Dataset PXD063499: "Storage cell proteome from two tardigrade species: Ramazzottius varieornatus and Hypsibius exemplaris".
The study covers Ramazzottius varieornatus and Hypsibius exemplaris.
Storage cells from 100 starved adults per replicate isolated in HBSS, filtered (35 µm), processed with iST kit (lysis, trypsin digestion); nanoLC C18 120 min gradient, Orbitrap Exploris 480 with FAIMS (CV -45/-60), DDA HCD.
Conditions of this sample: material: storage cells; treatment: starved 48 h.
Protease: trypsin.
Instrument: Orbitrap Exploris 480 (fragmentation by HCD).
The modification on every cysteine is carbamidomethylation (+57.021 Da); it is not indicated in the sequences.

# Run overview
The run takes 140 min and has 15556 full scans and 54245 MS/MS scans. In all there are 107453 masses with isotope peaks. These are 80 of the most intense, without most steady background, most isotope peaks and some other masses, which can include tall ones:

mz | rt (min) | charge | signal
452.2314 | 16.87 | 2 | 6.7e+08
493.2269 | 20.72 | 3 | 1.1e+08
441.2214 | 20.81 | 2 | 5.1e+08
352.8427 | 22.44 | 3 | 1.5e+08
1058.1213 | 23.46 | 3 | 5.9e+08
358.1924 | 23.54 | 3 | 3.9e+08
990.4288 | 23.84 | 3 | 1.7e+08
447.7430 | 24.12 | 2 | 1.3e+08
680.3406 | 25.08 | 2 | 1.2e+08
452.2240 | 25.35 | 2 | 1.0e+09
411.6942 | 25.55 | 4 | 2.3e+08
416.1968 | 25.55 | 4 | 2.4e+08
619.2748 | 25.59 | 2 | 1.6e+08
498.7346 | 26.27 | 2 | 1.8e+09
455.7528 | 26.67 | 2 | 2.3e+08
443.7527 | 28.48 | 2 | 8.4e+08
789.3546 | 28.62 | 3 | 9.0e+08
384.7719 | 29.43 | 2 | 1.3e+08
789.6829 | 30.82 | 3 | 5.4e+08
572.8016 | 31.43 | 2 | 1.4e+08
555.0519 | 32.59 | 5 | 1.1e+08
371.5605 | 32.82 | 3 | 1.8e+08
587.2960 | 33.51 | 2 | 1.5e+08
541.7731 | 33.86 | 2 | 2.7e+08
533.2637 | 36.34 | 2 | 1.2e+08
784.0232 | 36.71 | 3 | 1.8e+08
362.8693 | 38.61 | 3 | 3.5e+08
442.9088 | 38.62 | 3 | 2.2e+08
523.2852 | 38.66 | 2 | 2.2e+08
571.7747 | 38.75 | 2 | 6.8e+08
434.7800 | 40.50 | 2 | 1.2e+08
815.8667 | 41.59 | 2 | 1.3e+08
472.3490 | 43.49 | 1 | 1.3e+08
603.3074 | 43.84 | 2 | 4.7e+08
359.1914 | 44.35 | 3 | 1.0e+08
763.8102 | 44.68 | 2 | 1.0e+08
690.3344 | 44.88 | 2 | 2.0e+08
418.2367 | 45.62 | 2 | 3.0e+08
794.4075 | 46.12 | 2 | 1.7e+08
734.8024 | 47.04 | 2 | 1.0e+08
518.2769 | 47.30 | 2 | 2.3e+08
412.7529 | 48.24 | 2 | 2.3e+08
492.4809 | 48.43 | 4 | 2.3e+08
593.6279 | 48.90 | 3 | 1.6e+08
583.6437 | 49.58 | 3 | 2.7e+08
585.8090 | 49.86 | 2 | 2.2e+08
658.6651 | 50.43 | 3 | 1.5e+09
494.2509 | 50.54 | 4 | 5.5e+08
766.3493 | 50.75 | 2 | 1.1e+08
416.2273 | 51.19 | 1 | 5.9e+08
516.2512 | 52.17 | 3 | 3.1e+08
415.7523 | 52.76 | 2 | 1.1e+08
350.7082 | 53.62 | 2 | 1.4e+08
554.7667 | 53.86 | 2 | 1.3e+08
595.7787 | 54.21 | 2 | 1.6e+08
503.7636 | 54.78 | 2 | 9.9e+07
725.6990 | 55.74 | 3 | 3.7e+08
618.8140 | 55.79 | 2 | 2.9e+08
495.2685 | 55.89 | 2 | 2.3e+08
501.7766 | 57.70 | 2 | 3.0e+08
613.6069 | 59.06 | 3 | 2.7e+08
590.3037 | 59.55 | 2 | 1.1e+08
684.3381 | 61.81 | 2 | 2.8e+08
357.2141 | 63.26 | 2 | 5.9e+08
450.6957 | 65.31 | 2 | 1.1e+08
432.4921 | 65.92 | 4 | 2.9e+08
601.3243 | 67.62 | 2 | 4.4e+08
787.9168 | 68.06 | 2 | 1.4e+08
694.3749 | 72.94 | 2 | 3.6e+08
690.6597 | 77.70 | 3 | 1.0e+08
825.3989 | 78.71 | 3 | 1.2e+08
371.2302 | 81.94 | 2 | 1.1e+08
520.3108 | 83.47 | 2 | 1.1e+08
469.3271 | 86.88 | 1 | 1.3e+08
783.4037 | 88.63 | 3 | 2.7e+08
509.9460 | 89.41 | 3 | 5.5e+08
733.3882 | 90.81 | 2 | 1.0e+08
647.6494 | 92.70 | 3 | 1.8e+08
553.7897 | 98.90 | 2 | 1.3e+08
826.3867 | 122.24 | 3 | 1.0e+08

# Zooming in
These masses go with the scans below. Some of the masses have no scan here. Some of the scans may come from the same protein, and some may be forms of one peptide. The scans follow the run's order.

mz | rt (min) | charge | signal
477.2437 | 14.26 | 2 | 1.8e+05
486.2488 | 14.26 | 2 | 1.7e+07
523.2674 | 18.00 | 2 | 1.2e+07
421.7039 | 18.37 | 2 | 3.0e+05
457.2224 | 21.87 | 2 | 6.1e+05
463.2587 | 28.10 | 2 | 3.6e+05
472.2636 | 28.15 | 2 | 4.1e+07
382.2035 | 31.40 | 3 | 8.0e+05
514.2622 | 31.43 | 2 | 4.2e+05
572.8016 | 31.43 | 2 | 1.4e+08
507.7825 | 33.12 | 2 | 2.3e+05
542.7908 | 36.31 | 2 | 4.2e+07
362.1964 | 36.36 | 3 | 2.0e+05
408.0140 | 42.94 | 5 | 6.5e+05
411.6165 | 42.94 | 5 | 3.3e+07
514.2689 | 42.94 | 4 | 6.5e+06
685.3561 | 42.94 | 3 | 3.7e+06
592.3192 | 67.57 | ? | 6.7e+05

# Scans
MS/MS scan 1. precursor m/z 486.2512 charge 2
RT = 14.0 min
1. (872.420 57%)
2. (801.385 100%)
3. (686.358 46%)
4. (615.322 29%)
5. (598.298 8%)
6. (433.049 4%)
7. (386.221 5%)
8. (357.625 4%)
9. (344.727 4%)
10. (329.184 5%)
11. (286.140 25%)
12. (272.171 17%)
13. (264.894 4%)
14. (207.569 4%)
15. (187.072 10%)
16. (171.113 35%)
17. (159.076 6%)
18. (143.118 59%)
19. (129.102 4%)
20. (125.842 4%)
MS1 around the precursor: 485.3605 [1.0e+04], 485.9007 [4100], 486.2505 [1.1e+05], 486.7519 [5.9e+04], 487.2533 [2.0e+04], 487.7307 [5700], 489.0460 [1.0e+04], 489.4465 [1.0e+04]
Matches: {"VADAQTNPR": "very high, 99%"}
Source protein: Glycine zipper domain-containing protein (RvY_10343-1, A0A1D1VCG1)
What each peak is:
272.17,y2 +PR
615.32,y5 +QTN
686.36,y6 +A
801.39,y7 +D
872.42,y8 +A
171.11,b2 +VA
286.14,b3 +D
598.30,y5-NH3
143.12,a2
159.08,internal AD-CO
187.07,internal AD

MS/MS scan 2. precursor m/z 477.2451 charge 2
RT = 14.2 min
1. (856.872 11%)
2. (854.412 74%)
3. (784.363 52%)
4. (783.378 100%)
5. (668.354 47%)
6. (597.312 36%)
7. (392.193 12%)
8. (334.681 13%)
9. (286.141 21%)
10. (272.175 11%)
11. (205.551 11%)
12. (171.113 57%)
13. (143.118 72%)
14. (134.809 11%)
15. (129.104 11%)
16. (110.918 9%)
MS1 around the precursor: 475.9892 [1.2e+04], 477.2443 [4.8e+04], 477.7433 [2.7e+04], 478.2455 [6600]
Compared with scan 1, this peptide measures about 18.01 Da lighter. The peaks in common include scan 1's b2, b3 and y2. Shifted by that mass: that scan's y5 to 597.31, y6 to 668.35, y7 to 783.38, y8 to 854.41.
Matches: {"VADAQT[Dehydrated]NPR": "high, 85%"}
Source protein: Glycine zipper domain-containing protein (RvY_10343-1, A0A1D1VCG1)
What each peak is:
272.18,y2 +PR
597.31,y5 +QT[Dehydrated]N
668.35,y6 +A
334.68,y6^2+
783.38,y7 +D
392.19,y7^2+
854.41,y8 +A
171.11,b2 +VA
286.14,b3 +D
143.12,a2

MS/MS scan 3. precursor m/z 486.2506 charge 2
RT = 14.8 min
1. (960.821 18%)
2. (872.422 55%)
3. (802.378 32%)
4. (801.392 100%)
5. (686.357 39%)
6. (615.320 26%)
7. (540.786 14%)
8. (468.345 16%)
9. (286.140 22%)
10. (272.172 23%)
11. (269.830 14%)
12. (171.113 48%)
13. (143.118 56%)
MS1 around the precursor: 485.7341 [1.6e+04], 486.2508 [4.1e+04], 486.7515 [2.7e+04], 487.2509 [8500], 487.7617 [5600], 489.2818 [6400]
The same precursor as scan 1. Recurring here: that scan's b2, b3, y2, y5, y6, y7 and y8.
Matches: {"VADAQTNPR": "very high, 99%"}
Source protein: Glycine zipper domain-containing protein (RvY_10343-1, A0A1D1VCG1)
What each peak is:
272.17,y2 +PR
615.32,y5 +QTN
686.36,y6 +A
801.39,y7 +D
872.42,y8 +A
171.11,b2 +VA
286.14,b3 +D
143.12,a2

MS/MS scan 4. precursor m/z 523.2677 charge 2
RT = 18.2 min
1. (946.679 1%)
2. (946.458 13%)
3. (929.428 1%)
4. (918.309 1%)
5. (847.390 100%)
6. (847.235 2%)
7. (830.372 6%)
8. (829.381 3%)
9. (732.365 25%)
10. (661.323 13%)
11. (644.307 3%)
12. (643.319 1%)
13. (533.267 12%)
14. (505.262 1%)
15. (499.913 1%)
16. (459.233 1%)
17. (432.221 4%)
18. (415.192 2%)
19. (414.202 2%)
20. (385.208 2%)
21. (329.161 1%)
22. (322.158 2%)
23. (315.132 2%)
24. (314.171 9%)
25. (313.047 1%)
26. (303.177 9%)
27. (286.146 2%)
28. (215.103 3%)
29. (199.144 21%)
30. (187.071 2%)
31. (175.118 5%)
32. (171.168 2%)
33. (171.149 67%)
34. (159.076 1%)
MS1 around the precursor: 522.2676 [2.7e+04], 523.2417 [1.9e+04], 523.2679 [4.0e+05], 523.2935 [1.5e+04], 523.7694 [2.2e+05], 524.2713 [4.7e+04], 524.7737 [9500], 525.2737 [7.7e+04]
Matches: {"VVDAQTEQR": "very high, 99%"}
Source protein: Glycine zipper domain-containing protein (RvY_10343-1, A0A1D1VCG1)
What each peak is:
175.12,y1 +R
303.18,y2 +Q
432.22,y3 +E
533.27,y4 +T
661.32,y5 +Q
732.37,y6 +A
847.39,y7 +D
946.46,y8 +V
199.14,b2 +VV
314.17,b3 +D
385.21,b4 +A
415.19,y3-NH3
643.32,y5-H2O
322.16,y5-H2O^2+
829.38,y7-H2O
929.43,y8-NH3
171.15,a2
159.08,internal DA-CO
187.07,internal DA
215.10,internal VD
315.13,internal DAQ

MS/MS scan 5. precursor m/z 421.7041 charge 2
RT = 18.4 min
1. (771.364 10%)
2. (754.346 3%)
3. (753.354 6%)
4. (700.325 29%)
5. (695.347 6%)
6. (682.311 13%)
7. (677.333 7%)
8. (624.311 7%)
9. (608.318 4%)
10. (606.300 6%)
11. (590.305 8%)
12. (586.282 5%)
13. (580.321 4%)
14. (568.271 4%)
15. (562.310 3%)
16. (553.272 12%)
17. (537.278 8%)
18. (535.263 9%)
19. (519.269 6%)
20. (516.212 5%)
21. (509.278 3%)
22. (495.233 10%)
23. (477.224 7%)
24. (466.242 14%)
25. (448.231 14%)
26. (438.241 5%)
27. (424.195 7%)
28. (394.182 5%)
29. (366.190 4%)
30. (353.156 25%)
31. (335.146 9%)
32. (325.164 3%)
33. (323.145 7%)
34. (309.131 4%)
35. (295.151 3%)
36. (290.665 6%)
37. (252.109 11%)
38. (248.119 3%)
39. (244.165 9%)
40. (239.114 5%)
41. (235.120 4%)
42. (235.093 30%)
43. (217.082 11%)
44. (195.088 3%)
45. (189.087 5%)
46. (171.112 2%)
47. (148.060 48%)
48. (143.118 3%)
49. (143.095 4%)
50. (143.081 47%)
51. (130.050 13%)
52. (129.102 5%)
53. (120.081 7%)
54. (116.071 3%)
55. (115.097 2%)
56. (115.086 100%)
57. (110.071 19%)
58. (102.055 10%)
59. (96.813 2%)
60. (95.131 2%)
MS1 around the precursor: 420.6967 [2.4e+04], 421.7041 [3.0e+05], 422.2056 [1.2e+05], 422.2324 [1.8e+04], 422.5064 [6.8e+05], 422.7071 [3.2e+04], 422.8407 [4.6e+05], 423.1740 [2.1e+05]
Matches: {"AAGGHTLSE": "very high, 99%"}
Source protein: Glycine zipper domain-containing protein (RvY_10343-1, A0A1D1VCG1)
What each peak is:
148.06,y1 +E
235.09,y2 +S
586.28,y5 +HTL
700.33,y7 +GG
771.36,y8 +A
143.08,b2 +AA
394.18,b5 +GGH
495.23,b6 +T
248.12,b6^2+
608.32,b7 +L
695.35,b8 +S
130.05,y1-H2O
217.08,y2-H2O
568.27,y5-H2O
682.31,y7-H2O
753.35,y8-H2O
239.11,b4-H2O
477.22,b6-H2O
590.31,b7-H2O
677.33,b8-H2O
115.09,a2
366.19,a5
580.32,a7
195.09,internal GH
252.11,internal GGH
323.15,internal AGGH
353.16,internal GGHT
102.06,immonium E
110.07,immonium H

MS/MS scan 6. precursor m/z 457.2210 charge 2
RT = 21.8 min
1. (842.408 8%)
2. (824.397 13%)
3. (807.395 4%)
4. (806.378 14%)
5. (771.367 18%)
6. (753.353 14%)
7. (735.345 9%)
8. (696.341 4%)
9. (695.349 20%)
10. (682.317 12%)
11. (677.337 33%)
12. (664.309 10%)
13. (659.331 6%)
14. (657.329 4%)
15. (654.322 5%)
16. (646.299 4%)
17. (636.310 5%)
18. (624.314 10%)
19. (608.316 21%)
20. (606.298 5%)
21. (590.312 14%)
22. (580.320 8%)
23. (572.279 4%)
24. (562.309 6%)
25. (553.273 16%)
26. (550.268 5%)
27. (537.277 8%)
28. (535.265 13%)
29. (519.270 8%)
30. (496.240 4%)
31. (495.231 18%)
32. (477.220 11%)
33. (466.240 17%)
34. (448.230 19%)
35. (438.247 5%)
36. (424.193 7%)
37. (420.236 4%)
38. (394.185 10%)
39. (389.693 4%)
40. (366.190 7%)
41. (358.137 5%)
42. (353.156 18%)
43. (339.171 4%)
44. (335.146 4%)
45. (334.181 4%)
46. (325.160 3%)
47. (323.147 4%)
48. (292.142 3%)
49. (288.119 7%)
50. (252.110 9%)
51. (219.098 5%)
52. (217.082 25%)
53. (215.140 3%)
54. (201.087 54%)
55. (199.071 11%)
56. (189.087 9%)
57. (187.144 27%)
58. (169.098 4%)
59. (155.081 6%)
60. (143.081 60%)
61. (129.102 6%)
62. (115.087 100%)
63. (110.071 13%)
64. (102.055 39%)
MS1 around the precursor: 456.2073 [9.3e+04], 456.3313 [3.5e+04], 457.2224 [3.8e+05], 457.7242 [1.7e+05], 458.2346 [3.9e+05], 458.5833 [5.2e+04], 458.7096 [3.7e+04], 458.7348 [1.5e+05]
Against scan 5, this peptide measures about 71.03 Da heavier. Recurring here: that scan's b2, b5, b6, b7 and b8. Shifted by that mass: that scan's y1 to 219.10 (y2 here), y5 to 657.33 (y6 here), y7 to 771.37 (y8 here), y8 to 842.41 (y9 here).
Matches: {"AAGGHTLSEA": "very high, 99%"}
Source protein: Glycine zipper domain-containing protein (RvY_10343-1, A0A1D1VCG1)
What each peak is:
219.10,y2 +EA
657.33,y6
771.37,y8 +GG
842.41,y9 +A
143.08,b2 +AA
394.19,b5 +GGH
495.23,b6 +T
608.32,b7 +L
695.35,b8 +S
824.40,b9 +E
201.09,y2-H2O
288.12,y3-H2O
696.34,y7-H2O
753.35,y8-H2O
477.22,b6-H2O
590.31,b7-H2O
677.34,b8-H2O
339.17,b8-H2O^2+
806.38,b9-H2O
115.09,a2
366.19,a5
580.32,a7
187.14,internal TL-CO
189.09,internal SE-CO
199.07,internal SE-H2O
215.14,internal TL
217.08,internal SE
252.11,internal GGH
323.15,internal AGGH
353.16,internal GGHT
102.06,immonium E
110.07,immonium H

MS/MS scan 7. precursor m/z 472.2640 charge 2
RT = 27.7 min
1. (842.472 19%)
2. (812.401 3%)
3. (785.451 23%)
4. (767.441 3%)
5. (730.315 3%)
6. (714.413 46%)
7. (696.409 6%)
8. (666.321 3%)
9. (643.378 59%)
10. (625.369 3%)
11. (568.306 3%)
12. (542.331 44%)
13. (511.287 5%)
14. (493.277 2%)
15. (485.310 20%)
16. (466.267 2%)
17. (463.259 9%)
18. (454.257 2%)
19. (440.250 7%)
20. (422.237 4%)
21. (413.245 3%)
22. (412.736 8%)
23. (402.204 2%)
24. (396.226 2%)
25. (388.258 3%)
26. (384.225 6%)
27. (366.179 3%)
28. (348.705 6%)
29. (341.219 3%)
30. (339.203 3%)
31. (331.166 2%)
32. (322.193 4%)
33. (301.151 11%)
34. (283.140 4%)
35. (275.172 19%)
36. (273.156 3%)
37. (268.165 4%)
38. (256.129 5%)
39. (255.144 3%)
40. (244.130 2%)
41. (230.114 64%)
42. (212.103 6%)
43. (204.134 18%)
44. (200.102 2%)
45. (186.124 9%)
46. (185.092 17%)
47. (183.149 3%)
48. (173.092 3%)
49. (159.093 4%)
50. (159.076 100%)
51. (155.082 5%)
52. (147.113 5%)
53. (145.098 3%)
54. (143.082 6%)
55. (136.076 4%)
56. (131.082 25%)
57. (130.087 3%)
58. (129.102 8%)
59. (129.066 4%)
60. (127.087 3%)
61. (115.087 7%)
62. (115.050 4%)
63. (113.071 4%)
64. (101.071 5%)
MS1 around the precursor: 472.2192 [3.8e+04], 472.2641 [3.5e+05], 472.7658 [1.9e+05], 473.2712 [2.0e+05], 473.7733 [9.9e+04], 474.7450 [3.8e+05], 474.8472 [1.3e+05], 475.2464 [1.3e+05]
Matches: {"TGAATGPLAGK": "very high, 99%"}
Source protein: Glycine zipper domain-containing protein (RvY_10343-1, A0A1D1VCG1)
What each peak is:
147.11,y1 +K
204.13,y2 +G
275.17,y3 +A
388.26,y4 +L
485.31,y5 +P
542.33,y6 +G
643.38,y7 +T
322.19,y7^2+
714.41,y8 +A
785.45,y9 +A
842.47,y10 +G
159.08,b2 +TG
230.11,b3 +A
301.15,b4 +A
402.20,b5 +T
129.10,y1-H2O
130.09,y1-NH3
186.12,y2-H2O
625.37,y7-H2O
696.41,y8-H2O
348.71,y8-H2O^2+
767.44,y9-H2O
384.23,y9-H2O^2+
412.74,y10-H2O^2+
212.10,b3-H2O
283.14,b4-H2O
131.08,a2
273.16,a4
463.26,precursor-H2O^2+
101.07,internal GA-CO
115.09,internal AA-CO
127.09,internal GP-CO
129.07,internal GA
143.08,internal AA
145.10,internal AT-CO
155.08,internal GP
173.09,internal AT
200.10,internal GAA
244.13,internal AAT
256.13,internal TGP
268.17,internal GPL
339.20,internal GPLA

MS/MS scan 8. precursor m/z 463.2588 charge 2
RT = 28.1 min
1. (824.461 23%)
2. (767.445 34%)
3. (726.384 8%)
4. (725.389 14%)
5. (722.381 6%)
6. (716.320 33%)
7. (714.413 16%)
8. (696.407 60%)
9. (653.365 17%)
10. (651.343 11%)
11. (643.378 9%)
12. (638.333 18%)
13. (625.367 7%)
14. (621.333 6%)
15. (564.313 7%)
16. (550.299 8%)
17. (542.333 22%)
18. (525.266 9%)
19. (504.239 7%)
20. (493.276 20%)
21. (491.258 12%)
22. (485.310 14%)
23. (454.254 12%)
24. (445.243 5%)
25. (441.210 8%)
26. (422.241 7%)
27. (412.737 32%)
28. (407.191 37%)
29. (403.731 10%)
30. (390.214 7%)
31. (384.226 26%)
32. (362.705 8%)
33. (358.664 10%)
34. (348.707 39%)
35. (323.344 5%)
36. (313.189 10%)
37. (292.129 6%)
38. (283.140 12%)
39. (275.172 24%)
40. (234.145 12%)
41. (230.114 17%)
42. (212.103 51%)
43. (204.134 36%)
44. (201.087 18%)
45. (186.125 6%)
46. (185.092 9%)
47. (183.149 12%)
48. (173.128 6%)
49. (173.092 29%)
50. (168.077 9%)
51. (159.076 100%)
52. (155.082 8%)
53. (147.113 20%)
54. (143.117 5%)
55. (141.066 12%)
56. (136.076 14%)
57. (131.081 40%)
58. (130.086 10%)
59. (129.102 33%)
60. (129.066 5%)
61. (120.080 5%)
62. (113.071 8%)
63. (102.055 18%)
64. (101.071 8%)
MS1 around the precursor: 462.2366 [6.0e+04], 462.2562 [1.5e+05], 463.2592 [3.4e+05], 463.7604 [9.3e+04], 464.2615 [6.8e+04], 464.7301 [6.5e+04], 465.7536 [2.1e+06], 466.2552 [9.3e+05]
Relative to scan 7, this peptide measures about 18.01 Da lighter. Shared peaks include scan 7's b2, b3, y1, y2, y3, y5 and y6. Moved by the same mass, divided by the ion's charge: scan 7's y7 to 625.37, y7^2+ to 313.19, y8 to 696.41, y9 to 767.45, y10 to 824.46.
Matches: {"TGAAT[Dehydrated]GPLAGK": "moderate, 65%"}
Source protein: Glycine zipper domain-containing protein (RvY_10343-1, A0A1D1VCG1), if the peptide is right
What each peak is:
147.11,y1 +K
204.13,y2 +G
275.17,y3 +A
485.31,y5 +PL
542.33,y6 +G
625.37,y7 +T[Dehydrated]
313.19,y7^2+
696.41,y8 +A
348.71,y8^2+
767.45,y9 +A
384.23,y9^2+
824.46,y10 +G
412.74,y10^2+
159.08,b2 +TG
230.11,b3 +A
441.21,b6 +AT[Dehydrated]G
651.34,b8 +PL
722.38,b9 +A
129.10,y1-H2O
130.09,y1-NH3
186.13,y2-H2O
403.73,y10-H2O^2+
141.07,b2-H2O
212.10,b3-H2O
283.14,b4-H2O
131.08,a2
454.25,precursor-H2O^2+
101.07,internal GA-CO
129.07,internal GA
155.08,internal AT[Dehydrated]

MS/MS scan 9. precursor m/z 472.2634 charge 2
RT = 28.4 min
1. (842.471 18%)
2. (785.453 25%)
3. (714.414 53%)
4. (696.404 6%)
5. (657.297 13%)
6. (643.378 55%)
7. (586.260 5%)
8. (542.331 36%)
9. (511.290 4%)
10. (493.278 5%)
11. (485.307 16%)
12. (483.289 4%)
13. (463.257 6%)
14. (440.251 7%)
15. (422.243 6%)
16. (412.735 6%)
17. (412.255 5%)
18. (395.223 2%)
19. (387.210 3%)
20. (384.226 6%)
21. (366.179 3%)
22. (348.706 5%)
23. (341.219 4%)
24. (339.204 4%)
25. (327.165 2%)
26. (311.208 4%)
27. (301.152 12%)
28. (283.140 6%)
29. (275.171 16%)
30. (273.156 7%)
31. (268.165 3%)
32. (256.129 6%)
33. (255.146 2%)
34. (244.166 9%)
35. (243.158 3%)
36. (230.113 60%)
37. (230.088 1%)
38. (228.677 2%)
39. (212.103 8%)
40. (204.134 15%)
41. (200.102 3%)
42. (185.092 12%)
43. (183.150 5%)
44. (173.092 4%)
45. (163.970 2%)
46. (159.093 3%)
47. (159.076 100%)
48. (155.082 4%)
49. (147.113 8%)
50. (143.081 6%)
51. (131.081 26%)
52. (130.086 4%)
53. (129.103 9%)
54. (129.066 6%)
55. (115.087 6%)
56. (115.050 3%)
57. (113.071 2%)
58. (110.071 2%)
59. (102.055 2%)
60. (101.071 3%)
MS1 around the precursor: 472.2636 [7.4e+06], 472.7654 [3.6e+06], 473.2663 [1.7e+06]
The same precursor as scan 7. The peaks in common include scan 7's y2, y3, y5, y6, y7, y8, y9 and y10.
Matches: {"TGAATGPLAGK": "very high, 99%"}
Source protein: Glycine zipper domain-containing protein (RvY_10343-1, A0A1D1VCG1)
What each peak is:
147.11,y1 +K
204.13,y2 +G
275.17,y3 +A
485.31,y5 +PL
243.16,y5^2+
542.33,y6 +G
643.38,y7 +T
714.41,y8 +A
785.45,y9 +A
842.47,y10 +G
159.08,b2 +TG
230.11,b3 +A
301.15,b4 +A
129.10,y1-H2O
130.09,y1-NH3
696.40,y8-H2O
348.71,y8-H2O^2+
384.23,y9-H2O^2+
412.74,y10-H2O^2+
212.10,b3-H2O
283.14,b4-H2O
131.08,a2
273.16,a4
463.26,precursor-H2O^2+
101.07,internal GA-CO
115.09,internal AA-CO
129.07,internal GA
143.08,internal AA
155.08,internal GP
173.09,internal AT
200.10,internal GAA
256.13,internal TGP
268.17,internal GPL
327.17,internal ATGP
339.20,internal GPLA

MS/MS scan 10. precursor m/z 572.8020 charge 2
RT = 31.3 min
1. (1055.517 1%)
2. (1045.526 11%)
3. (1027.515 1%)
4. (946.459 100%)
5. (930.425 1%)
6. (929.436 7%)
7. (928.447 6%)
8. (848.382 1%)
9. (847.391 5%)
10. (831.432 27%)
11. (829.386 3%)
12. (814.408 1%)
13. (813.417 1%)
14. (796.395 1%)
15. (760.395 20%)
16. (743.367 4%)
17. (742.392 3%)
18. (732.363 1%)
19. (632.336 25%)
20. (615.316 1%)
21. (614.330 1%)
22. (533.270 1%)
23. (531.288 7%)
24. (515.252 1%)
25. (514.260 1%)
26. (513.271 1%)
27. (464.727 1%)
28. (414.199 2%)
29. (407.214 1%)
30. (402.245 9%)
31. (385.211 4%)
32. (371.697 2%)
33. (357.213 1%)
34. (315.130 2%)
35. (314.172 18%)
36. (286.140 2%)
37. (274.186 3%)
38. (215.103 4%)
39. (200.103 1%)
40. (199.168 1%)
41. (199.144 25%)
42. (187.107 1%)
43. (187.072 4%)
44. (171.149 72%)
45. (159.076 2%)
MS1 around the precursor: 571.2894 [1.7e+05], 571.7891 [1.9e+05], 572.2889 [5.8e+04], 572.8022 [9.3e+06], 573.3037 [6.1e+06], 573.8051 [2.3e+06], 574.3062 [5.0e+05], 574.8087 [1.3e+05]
Relative to scan 4, the neutral mass is about 99.07 Da heavier. The peaks in common include that scan's b2, b3 and b4. Shifted by that mass: that scan's y1 to 274.19 (y2 here), y2 to 402.25 (y3 here), y3 to 531.29 (y4 here), y4 to 632.34 (y5 here), y5 to 760.40 (y6 here).
Matches: {"VVDAQTEQRV": "very high, 99%"}
Source protein: Glycine zipper domain-containing protein (RvY_10343-1, A0A1D1VCG1)
What each peak is:
274.19,y2 +RV
402.25,y3 +Q
531.29,y4 +E
632.34,y5 +T
760.40,y6 +Q
831.43,y7 +A
946.46,y8 +D
1045.53,y9 +V
199.14,b2 +VV
314.17,b3 +D
385.21,b4 +A
513.27,b5 +Q
1027.52,b9
514.26,b9^2+
614.33,y5-H2O
615.32,y5-NH3
742.39,y6-H2O
371.70,y6-H2O^2+
813.42,y7-H2O
814.41,y7-NH3
407.21,y7-H2O^2+
928.45,y8-H2O
929.44,y8-NH3
464.73,y8-H2O^2+
171.15,a2
357.21,a4
159.08,internal DA-CO
187.07,internal DA
187.11,internal VD-CO
200.10,internal AQ
215.10,internal VD
286.14,internal VDA
315.13,internal DAQ
414.20,internal VDAQ

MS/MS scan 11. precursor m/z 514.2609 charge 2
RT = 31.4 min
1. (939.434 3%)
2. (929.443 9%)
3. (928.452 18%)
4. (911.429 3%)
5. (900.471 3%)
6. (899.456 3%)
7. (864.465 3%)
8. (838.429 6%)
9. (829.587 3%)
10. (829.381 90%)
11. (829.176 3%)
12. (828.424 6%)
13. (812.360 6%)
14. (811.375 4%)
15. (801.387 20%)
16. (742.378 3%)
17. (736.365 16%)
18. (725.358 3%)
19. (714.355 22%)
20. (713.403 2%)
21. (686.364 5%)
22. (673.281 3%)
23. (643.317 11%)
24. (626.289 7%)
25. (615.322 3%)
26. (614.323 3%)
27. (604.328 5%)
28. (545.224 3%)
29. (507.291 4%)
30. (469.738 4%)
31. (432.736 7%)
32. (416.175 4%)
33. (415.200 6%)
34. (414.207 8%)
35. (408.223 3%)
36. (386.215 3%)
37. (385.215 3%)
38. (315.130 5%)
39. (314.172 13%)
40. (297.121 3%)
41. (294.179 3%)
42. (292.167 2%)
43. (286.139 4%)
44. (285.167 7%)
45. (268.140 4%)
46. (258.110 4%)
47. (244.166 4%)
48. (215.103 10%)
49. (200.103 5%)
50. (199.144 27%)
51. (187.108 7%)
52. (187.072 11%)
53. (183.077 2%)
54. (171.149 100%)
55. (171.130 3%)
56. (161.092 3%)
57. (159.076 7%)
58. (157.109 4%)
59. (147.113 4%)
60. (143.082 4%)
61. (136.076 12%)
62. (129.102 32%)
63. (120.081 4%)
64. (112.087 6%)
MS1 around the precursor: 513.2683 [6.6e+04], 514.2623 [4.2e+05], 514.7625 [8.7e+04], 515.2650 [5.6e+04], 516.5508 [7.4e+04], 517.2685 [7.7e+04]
Matches: no reliable match

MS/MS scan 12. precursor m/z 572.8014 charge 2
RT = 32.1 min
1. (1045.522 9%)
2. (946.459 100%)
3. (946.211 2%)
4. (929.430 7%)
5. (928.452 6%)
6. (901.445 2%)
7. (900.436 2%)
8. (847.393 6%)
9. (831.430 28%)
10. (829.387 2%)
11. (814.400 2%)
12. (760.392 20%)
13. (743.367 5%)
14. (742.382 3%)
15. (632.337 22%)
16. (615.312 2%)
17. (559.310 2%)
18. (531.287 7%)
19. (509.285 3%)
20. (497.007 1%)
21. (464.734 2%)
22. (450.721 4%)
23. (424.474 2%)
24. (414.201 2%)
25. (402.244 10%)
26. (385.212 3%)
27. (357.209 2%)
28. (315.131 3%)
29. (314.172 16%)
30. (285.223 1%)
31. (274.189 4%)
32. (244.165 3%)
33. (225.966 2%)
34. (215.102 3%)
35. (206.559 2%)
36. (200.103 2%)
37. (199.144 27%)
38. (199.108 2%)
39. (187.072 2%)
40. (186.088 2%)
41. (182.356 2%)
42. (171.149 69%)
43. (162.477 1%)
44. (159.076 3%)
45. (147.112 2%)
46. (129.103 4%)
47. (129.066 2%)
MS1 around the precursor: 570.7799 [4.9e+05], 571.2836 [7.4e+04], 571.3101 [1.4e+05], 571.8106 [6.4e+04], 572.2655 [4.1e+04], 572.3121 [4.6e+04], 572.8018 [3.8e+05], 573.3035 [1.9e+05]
The same precursor as scan 10. Recurring here: scan 10's y2, y3, y4, y5, y6, y7, y8 and y9.
Matches: {"VVDAQTEQRV": "very high, 99%"}
Source protein: Glycine zipper domain-containing protein (RvY_10343-1, A0A1D1VCG1)
What each peak is:
274.19,y2 +RV
402.24,y3 +Q
531.29,y4 +E
632.34,y5 +T
760.39,y6 +Q
831.43,y7 +A
946.46,y8 +D
1045.52,y9 +V
199.14,b2 +VV
314.17,b3 +D
385.21,b4 +A
743.37,b7 +QTE
615.31,y5-NH3
742.38,y6-H2O
814.40,y7-NH3
928.45,y8-H2O
929.43,y8-NH3
464.73,y8-H2O^2+
171.15,a2
159.08,internal DA-CO
187.07,internal DA
200.10,internal AQ
215.10,internal VD
315.13,internal DAQ
414.20,internal VDAQ

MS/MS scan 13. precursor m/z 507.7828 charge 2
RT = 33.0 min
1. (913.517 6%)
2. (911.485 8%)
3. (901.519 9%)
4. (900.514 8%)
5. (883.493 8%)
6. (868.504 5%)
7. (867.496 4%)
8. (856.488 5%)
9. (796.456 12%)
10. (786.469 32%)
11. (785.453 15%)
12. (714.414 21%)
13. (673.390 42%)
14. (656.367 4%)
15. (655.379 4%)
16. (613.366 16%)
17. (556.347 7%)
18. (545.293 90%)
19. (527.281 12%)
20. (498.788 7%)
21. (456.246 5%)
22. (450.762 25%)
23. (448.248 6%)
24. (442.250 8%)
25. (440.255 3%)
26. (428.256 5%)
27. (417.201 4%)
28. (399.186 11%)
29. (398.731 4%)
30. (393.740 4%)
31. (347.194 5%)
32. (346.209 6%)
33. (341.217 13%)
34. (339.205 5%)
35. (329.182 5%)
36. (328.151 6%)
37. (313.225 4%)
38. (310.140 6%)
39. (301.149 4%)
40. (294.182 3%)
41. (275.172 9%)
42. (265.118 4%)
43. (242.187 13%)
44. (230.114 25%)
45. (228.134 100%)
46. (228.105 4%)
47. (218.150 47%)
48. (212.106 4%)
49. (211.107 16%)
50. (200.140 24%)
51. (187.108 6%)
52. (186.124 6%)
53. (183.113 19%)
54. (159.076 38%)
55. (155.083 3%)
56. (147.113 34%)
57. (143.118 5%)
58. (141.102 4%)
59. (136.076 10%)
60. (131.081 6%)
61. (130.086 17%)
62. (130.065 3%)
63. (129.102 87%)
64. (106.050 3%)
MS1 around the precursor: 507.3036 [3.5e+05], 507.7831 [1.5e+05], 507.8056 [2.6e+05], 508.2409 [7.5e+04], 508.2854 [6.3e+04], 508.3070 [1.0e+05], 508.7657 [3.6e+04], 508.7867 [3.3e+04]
Against scan 7, the neutral mass is about 71.04 Da heavier. Recurring here: that scan's b2, b3 and b4. Moved by the same mass: that scan's y1 to 218.15 (y2 here), y2 to 275.17 (y3 here), y3 to 346.21 (y4 here), y5 to 556.35 (y6 here), y6 to 613.37 (y7 here).
Matches: {"TGAATGPLAGKA": "very high, 99%"}
Source protein: Glycine zipper domain-containing protein (RvY_10343-1, A0A1D1VCG1)
What each peak is:
218.15,y2 +KA
275.17,y3 +G
346.21,y4 +A
556.35,y6 +PL
613.37,y7 +G
714.41,y8 +T
785.45,y9 +A
856.49,y10 +A
913.52,y11 +G
159.08,b2 +TG
230.11,b3 +A
301.15,b4 +A
200.14,y2-H2O
329.18,y4-NH3
212.11,b3-H2O
131.08,a2
339.21,internal GPLA

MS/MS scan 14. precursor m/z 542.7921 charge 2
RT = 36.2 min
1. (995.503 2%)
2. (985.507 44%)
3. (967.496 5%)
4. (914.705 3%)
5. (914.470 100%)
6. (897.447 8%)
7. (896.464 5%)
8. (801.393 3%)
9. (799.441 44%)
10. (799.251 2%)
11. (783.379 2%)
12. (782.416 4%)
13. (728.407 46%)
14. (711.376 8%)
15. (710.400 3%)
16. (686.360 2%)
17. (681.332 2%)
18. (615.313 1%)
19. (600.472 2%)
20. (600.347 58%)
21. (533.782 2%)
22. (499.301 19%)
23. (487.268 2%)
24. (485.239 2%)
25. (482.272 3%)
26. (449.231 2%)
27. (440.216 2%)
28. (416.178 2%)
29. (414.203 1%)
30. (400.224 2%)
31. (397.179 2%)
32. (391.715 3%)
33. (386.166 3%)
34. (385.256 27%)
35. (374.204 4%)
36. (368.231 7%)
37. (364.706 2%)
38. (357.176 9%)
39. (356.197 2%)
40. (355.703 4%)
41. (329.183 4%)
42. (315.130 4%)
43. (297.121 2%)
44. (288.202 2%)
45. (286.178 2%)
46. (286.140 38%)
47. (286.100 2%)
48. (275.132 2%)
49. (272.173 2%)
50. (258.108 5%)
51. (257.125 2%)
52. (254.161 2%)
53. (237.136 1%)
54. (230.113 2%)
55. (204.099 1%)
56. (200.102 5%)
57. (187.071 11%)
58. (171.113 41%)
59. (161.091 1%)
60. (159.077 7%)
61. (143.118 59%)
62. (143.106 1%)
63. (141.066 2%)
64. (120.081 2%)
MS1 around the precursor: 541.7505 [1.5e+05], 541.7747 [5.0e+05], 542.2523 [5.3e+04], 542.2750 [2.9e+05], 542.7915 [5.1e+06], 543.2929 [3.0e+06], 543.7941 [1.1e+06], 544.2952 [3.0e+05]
Compared with scan 1, this peptide measures about 113.08 Da heavier. Shared peaks include that scan's b2 and b3. Shifted by that mass: that scan's y2 to 385.26 (y3 here), y5 to 728.41 (y6 here), y6 to 799.44 (y7 here), y7 to 914.47 (y8 here), y8 to 985.51 (y9 here).
Matches: {"VADAQTNPRL": "very high, 99%"}
Source protein: Glycine zipper domain-containing protein (RvY_10343-1, A0A1D1VCG1)
What each peak is:
288.20,y2 +RL
385.26,y3 +P
499.30,y4 +N
600.35,y5 +T
728.41,y6 +Q
364.71,y6^2+
799.44,y7 +A
400.22,y7^2+
914.47,y8 +D
985.51,y9 +A
171.11,b2 +VA
286.14,b3 +D
357.18,b4 +A
485.24,b5 +Q
368.23,y3-NH3
482.27,y4-NH3
710.40,y6-H2O
711.38,y6-NH3
355.70,y6-H2O^2+
356.20,y6-NH3^2+
782.42,y7-NH3
391.72,y7-NH3^2+
896.46,y8-H2O
897.45,y8-NH3
967.50,y9-H2O
143.12,a2
329.18,a4
533.78,precursor-H2O^2+
159.08,internal AD-CO
187.07,internal AD
200.10,internal AQ
230.11,internal QT
254.16,internal PR
258.11,internal ADA
315.13,internal DAQ
386.17,internal ADAQ
416.18,internal DAQT

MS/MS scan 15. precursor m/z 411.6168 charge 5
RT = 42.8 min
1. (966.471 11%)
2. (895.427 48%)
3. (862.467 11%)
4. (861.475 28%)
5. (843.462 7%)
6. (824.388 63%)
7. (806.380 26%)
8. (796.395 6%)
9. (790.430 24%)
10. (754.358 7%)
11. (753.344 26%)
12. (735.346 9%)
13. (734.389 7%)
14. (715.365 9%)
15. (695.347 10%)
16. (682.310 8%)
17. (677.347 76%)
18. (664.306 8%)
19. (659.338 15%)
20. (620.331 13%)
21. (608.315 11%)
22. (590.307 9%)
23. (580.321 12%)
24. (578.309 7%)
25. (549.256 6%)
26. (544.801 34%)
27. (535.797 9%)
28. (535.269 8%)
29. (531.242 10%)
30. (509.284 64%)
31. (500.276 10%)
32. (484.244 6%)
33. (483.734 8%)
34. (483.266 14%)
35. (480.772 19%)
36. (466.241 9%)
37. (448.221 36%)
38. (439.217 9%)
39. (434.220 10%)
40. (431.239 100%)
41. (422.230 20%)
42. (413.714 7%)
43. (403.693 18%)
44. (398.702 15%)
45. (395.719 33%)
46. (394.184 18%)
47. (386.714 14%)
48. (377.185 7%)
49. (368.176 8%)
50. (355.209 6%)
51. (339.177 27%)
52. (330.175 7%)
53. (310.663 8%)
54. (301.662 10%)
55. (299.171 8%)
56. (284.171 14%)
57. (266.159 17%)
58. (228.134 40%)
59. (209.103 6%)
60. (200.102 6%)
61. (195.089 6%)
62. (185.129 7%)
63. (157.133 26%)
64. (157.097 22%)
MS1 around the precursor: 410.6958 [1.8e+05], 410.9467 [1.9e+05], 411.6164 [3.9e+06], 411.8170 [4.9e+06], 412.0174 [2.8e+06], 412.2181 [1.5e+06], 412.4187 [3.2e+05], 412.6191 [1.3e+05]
Compared with scan 6, the neutral mass is about 1140.62 Da heavier. Shared peaks include scan 6's b5, b7, b8 and b9.
Matches: {"AAGGHTLSEAAAGVALGHQAHK": "very high, 99%"}
Source protein: Glycine zipper domain-containing protein (RvY_10343-1, A0A1D1VCG1)
What each peak is:
284.17,y2 +HK
355.21,y3 +A
483.27,y4 +Q
620.33,y5 +H
310.66,y5^2+
677.35,y6 +G
339.18,y6^2+
790.43,y7 +L
395.72,y7^2+
861.48,y8 +A
431.24,y8^2+
480.77,y9^2+ +V
509.28,y10^2+ +G
544.80,y11^2+ +A
580.32,y12^2+ +A
200.10,b3 +AAG
394.18,b5 +GH
608.32,b7 +TL
695.35,b8 +S
824.39,b9 +E
895.43,b10 +A
448.22,b10^2+
966.47,b11 +A
483.73,b11^2+
266.16,y2-H2O
466.24,y4-NH3
715.37,y15-NH3^2+
590.31,b7-H2O
806.38,b9-H2O
403.69,b9-H2O^2+
439.22,b10-H2O^2+
796.40,a9
157.10,internal GV
157.13,internal AL-CO
185.13,internal AL
195.09,internal GH
209.10,internal AH
228.13,internal AGV
299.17,internal AAGV

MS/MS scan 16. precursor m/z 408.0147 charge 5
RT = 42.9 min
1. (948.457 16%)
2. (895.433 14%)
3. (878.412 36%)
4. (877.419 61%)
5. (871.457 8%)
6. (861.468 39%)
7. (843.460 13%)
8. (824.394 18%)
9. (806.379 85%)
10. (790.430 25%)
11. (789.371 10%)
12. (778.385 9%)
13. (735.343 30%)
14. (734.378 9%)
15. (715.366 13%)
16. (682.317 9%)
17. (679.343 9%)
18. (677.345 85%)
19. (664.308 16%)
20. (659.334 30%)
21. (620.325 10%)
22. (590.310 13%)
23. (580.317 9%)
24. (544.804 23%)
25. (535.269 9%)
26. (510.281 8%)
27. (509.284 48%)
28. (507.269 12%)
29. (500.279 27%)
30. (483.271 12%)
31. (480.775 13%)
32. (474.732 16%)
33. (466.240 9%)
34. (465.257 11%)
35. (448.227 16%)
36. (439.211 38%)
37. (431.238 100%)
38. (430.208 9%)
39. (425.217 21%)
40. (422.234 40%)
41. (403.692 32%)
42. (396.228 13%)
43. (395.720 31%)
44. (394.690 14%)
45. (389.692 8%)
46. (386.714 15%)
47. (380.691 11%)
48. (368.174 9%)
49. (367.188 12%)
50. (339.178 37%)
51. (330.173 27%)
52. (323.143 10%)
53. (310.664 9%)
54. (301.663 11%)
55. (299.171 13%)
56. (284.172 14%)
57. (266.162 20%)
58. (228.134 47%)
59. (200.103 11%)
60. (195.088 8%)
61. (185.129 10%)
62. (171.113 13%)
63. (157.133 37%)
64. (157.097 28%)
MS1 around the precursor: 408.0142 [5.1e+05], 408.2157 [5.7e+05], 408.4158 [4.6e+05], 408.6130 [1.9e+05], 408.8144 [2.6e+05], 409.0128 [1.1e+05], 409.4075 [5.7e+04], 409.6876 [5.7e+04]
Matches: {"AAGGHT[Dehydrated]LSEAAAGVALGHQAHK": "low, 45%", "AAGGHTLSE[Dehydrated]AAAGVALGHQAHK": "very low, 20%", "AAGGHTLS[Dehydrated]EAAAGVALGHQAHK": "very low, 20%"}
Localization is not certain.
Source protein: Glycine zipper domain-containing protein (RvY_10343-1, A0A1D1VCG1)
What each peak is, assuming the first:
284.17,y2 +HK
483.27,y4 +QA
620.33,y5 +H
310.66,y5^2+
790.43,y7 +LG
395.72,y7^2+
861.47,y8 +A
431.24,y8^2+
480.78,y9^2+ +V
509.28,y10^2+ +G
544.80,y11^2+ +A
580.32,y12^2+ +A
200.10,b3 +AAG
590.31,b7
677.35,b8 +S
339.18,b8^2+
806.38,b9 +E
403.69,b9^2+
877.42,b10 +A
439.21,b10^2+
948.46,b11 +A
474.73,b11^2+
266.16,y2-H2O
465.26,y4-H2O
466.24,y4-NH3
715.37,y15-NH3^2+
659.33,b8-H2O
330.17,b8-H2O^2+
394.69,b9-H2O^2+
430.21,b10-H2O^2+
778.39,a9
157.10,internal GV
157.13,internal AL-CO
171.11,internal VA
185.13,internal AL
195.09,internal GH
228.13,internal AGV
299.17,internal AAGV

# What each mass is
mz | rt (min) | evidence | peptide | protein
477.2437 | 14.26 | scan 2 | VADAQT[Dehydrated]NPR | Glycine zipper domain-containing protein (A0A1D1VCG1)
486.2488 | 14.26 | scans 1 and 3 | VADAQTNPR | Glycine zipper domain-containing protein (A0A1D1VCG1)
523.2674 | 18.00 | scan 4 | VVDAQTEQR | Glycine zipper domain-containing protein (A0A1D1VCG1)
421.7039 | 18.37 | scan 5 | AAGGHTLSE | Glycine zipper domain-containing protein (A0A1D1VCG1)
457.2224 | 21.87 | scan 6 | AAGGHTLSEA | Glycine zipper domain-containing protein (A0A1D1VCG1)
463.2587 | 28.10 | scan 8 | TGAAT[Dehydrated]GPLAGK (uncertain) | Glycine zipper domain-containing protein (A0A1D1VCG1), if the peptide is right
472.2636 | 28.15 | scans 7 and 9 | TGAATGPLAGK | Glycine zipper domain-containing protein (A0A1D1VCG1)
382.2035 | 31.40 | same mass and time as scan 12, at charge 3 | VVDAQTEQRV | Glycine zipper domain-containing protein (A0A1D1VCG1)
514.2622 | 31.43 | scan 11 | unknown | -
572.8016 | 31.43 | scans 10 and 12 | VVDAQTEQRV | Glycine zipper domain-containing protein (A0A1D1VCG1)
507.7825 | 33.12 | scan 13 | TGAATGPLAGKA | Glycine zipper domain-containing protein (A0A1D1VCG1)
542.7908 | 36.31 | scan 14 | VADAQTNPRL | Glycine zipper domain-containing protein (A0A1D1VCG1)
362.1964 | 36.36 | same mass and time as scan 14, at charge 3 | VADAQTNPRL | Glycine zipper domain-containing protein (A0A1D1VCG1)
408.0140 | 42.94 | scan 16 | AAGGHT[Dehydrated]LSEAAAGVALGHQAHK (site uncertain) | Glycine zipper domain-containing protein (A0A1D1VCG1)
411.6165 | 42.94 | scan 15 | AAGGHTLSEAAAGVALGHQAHK | Glycine zipper domain-containing protein (A0A1D1VCG1)
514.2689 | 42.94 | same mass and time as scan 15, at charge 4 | AAGGHTLSEAAAGVALGHQAHK | Glycine zipper domain-containing protein (A0A1D1VCG1)
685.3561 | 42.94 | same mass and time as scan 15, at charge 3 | AAGGHTLSEAAAGVALGHQAHK | Glycine zipper domain-containing protein (A0A1D1VCG1)
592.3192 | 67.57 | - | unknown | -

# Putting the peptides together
- Scans 1, 2, 3, 4, 5, 6, 7, 9, 10, 12, 13, 14, 15 and 16: 9 peptides of Glycine zipper domain-containing protein (RvY_10343-1, A0A1D1VCG1). These scans cover residues 50-59, 89-98 and 107-139 of its 198 residues. Scan 8 may belong here too.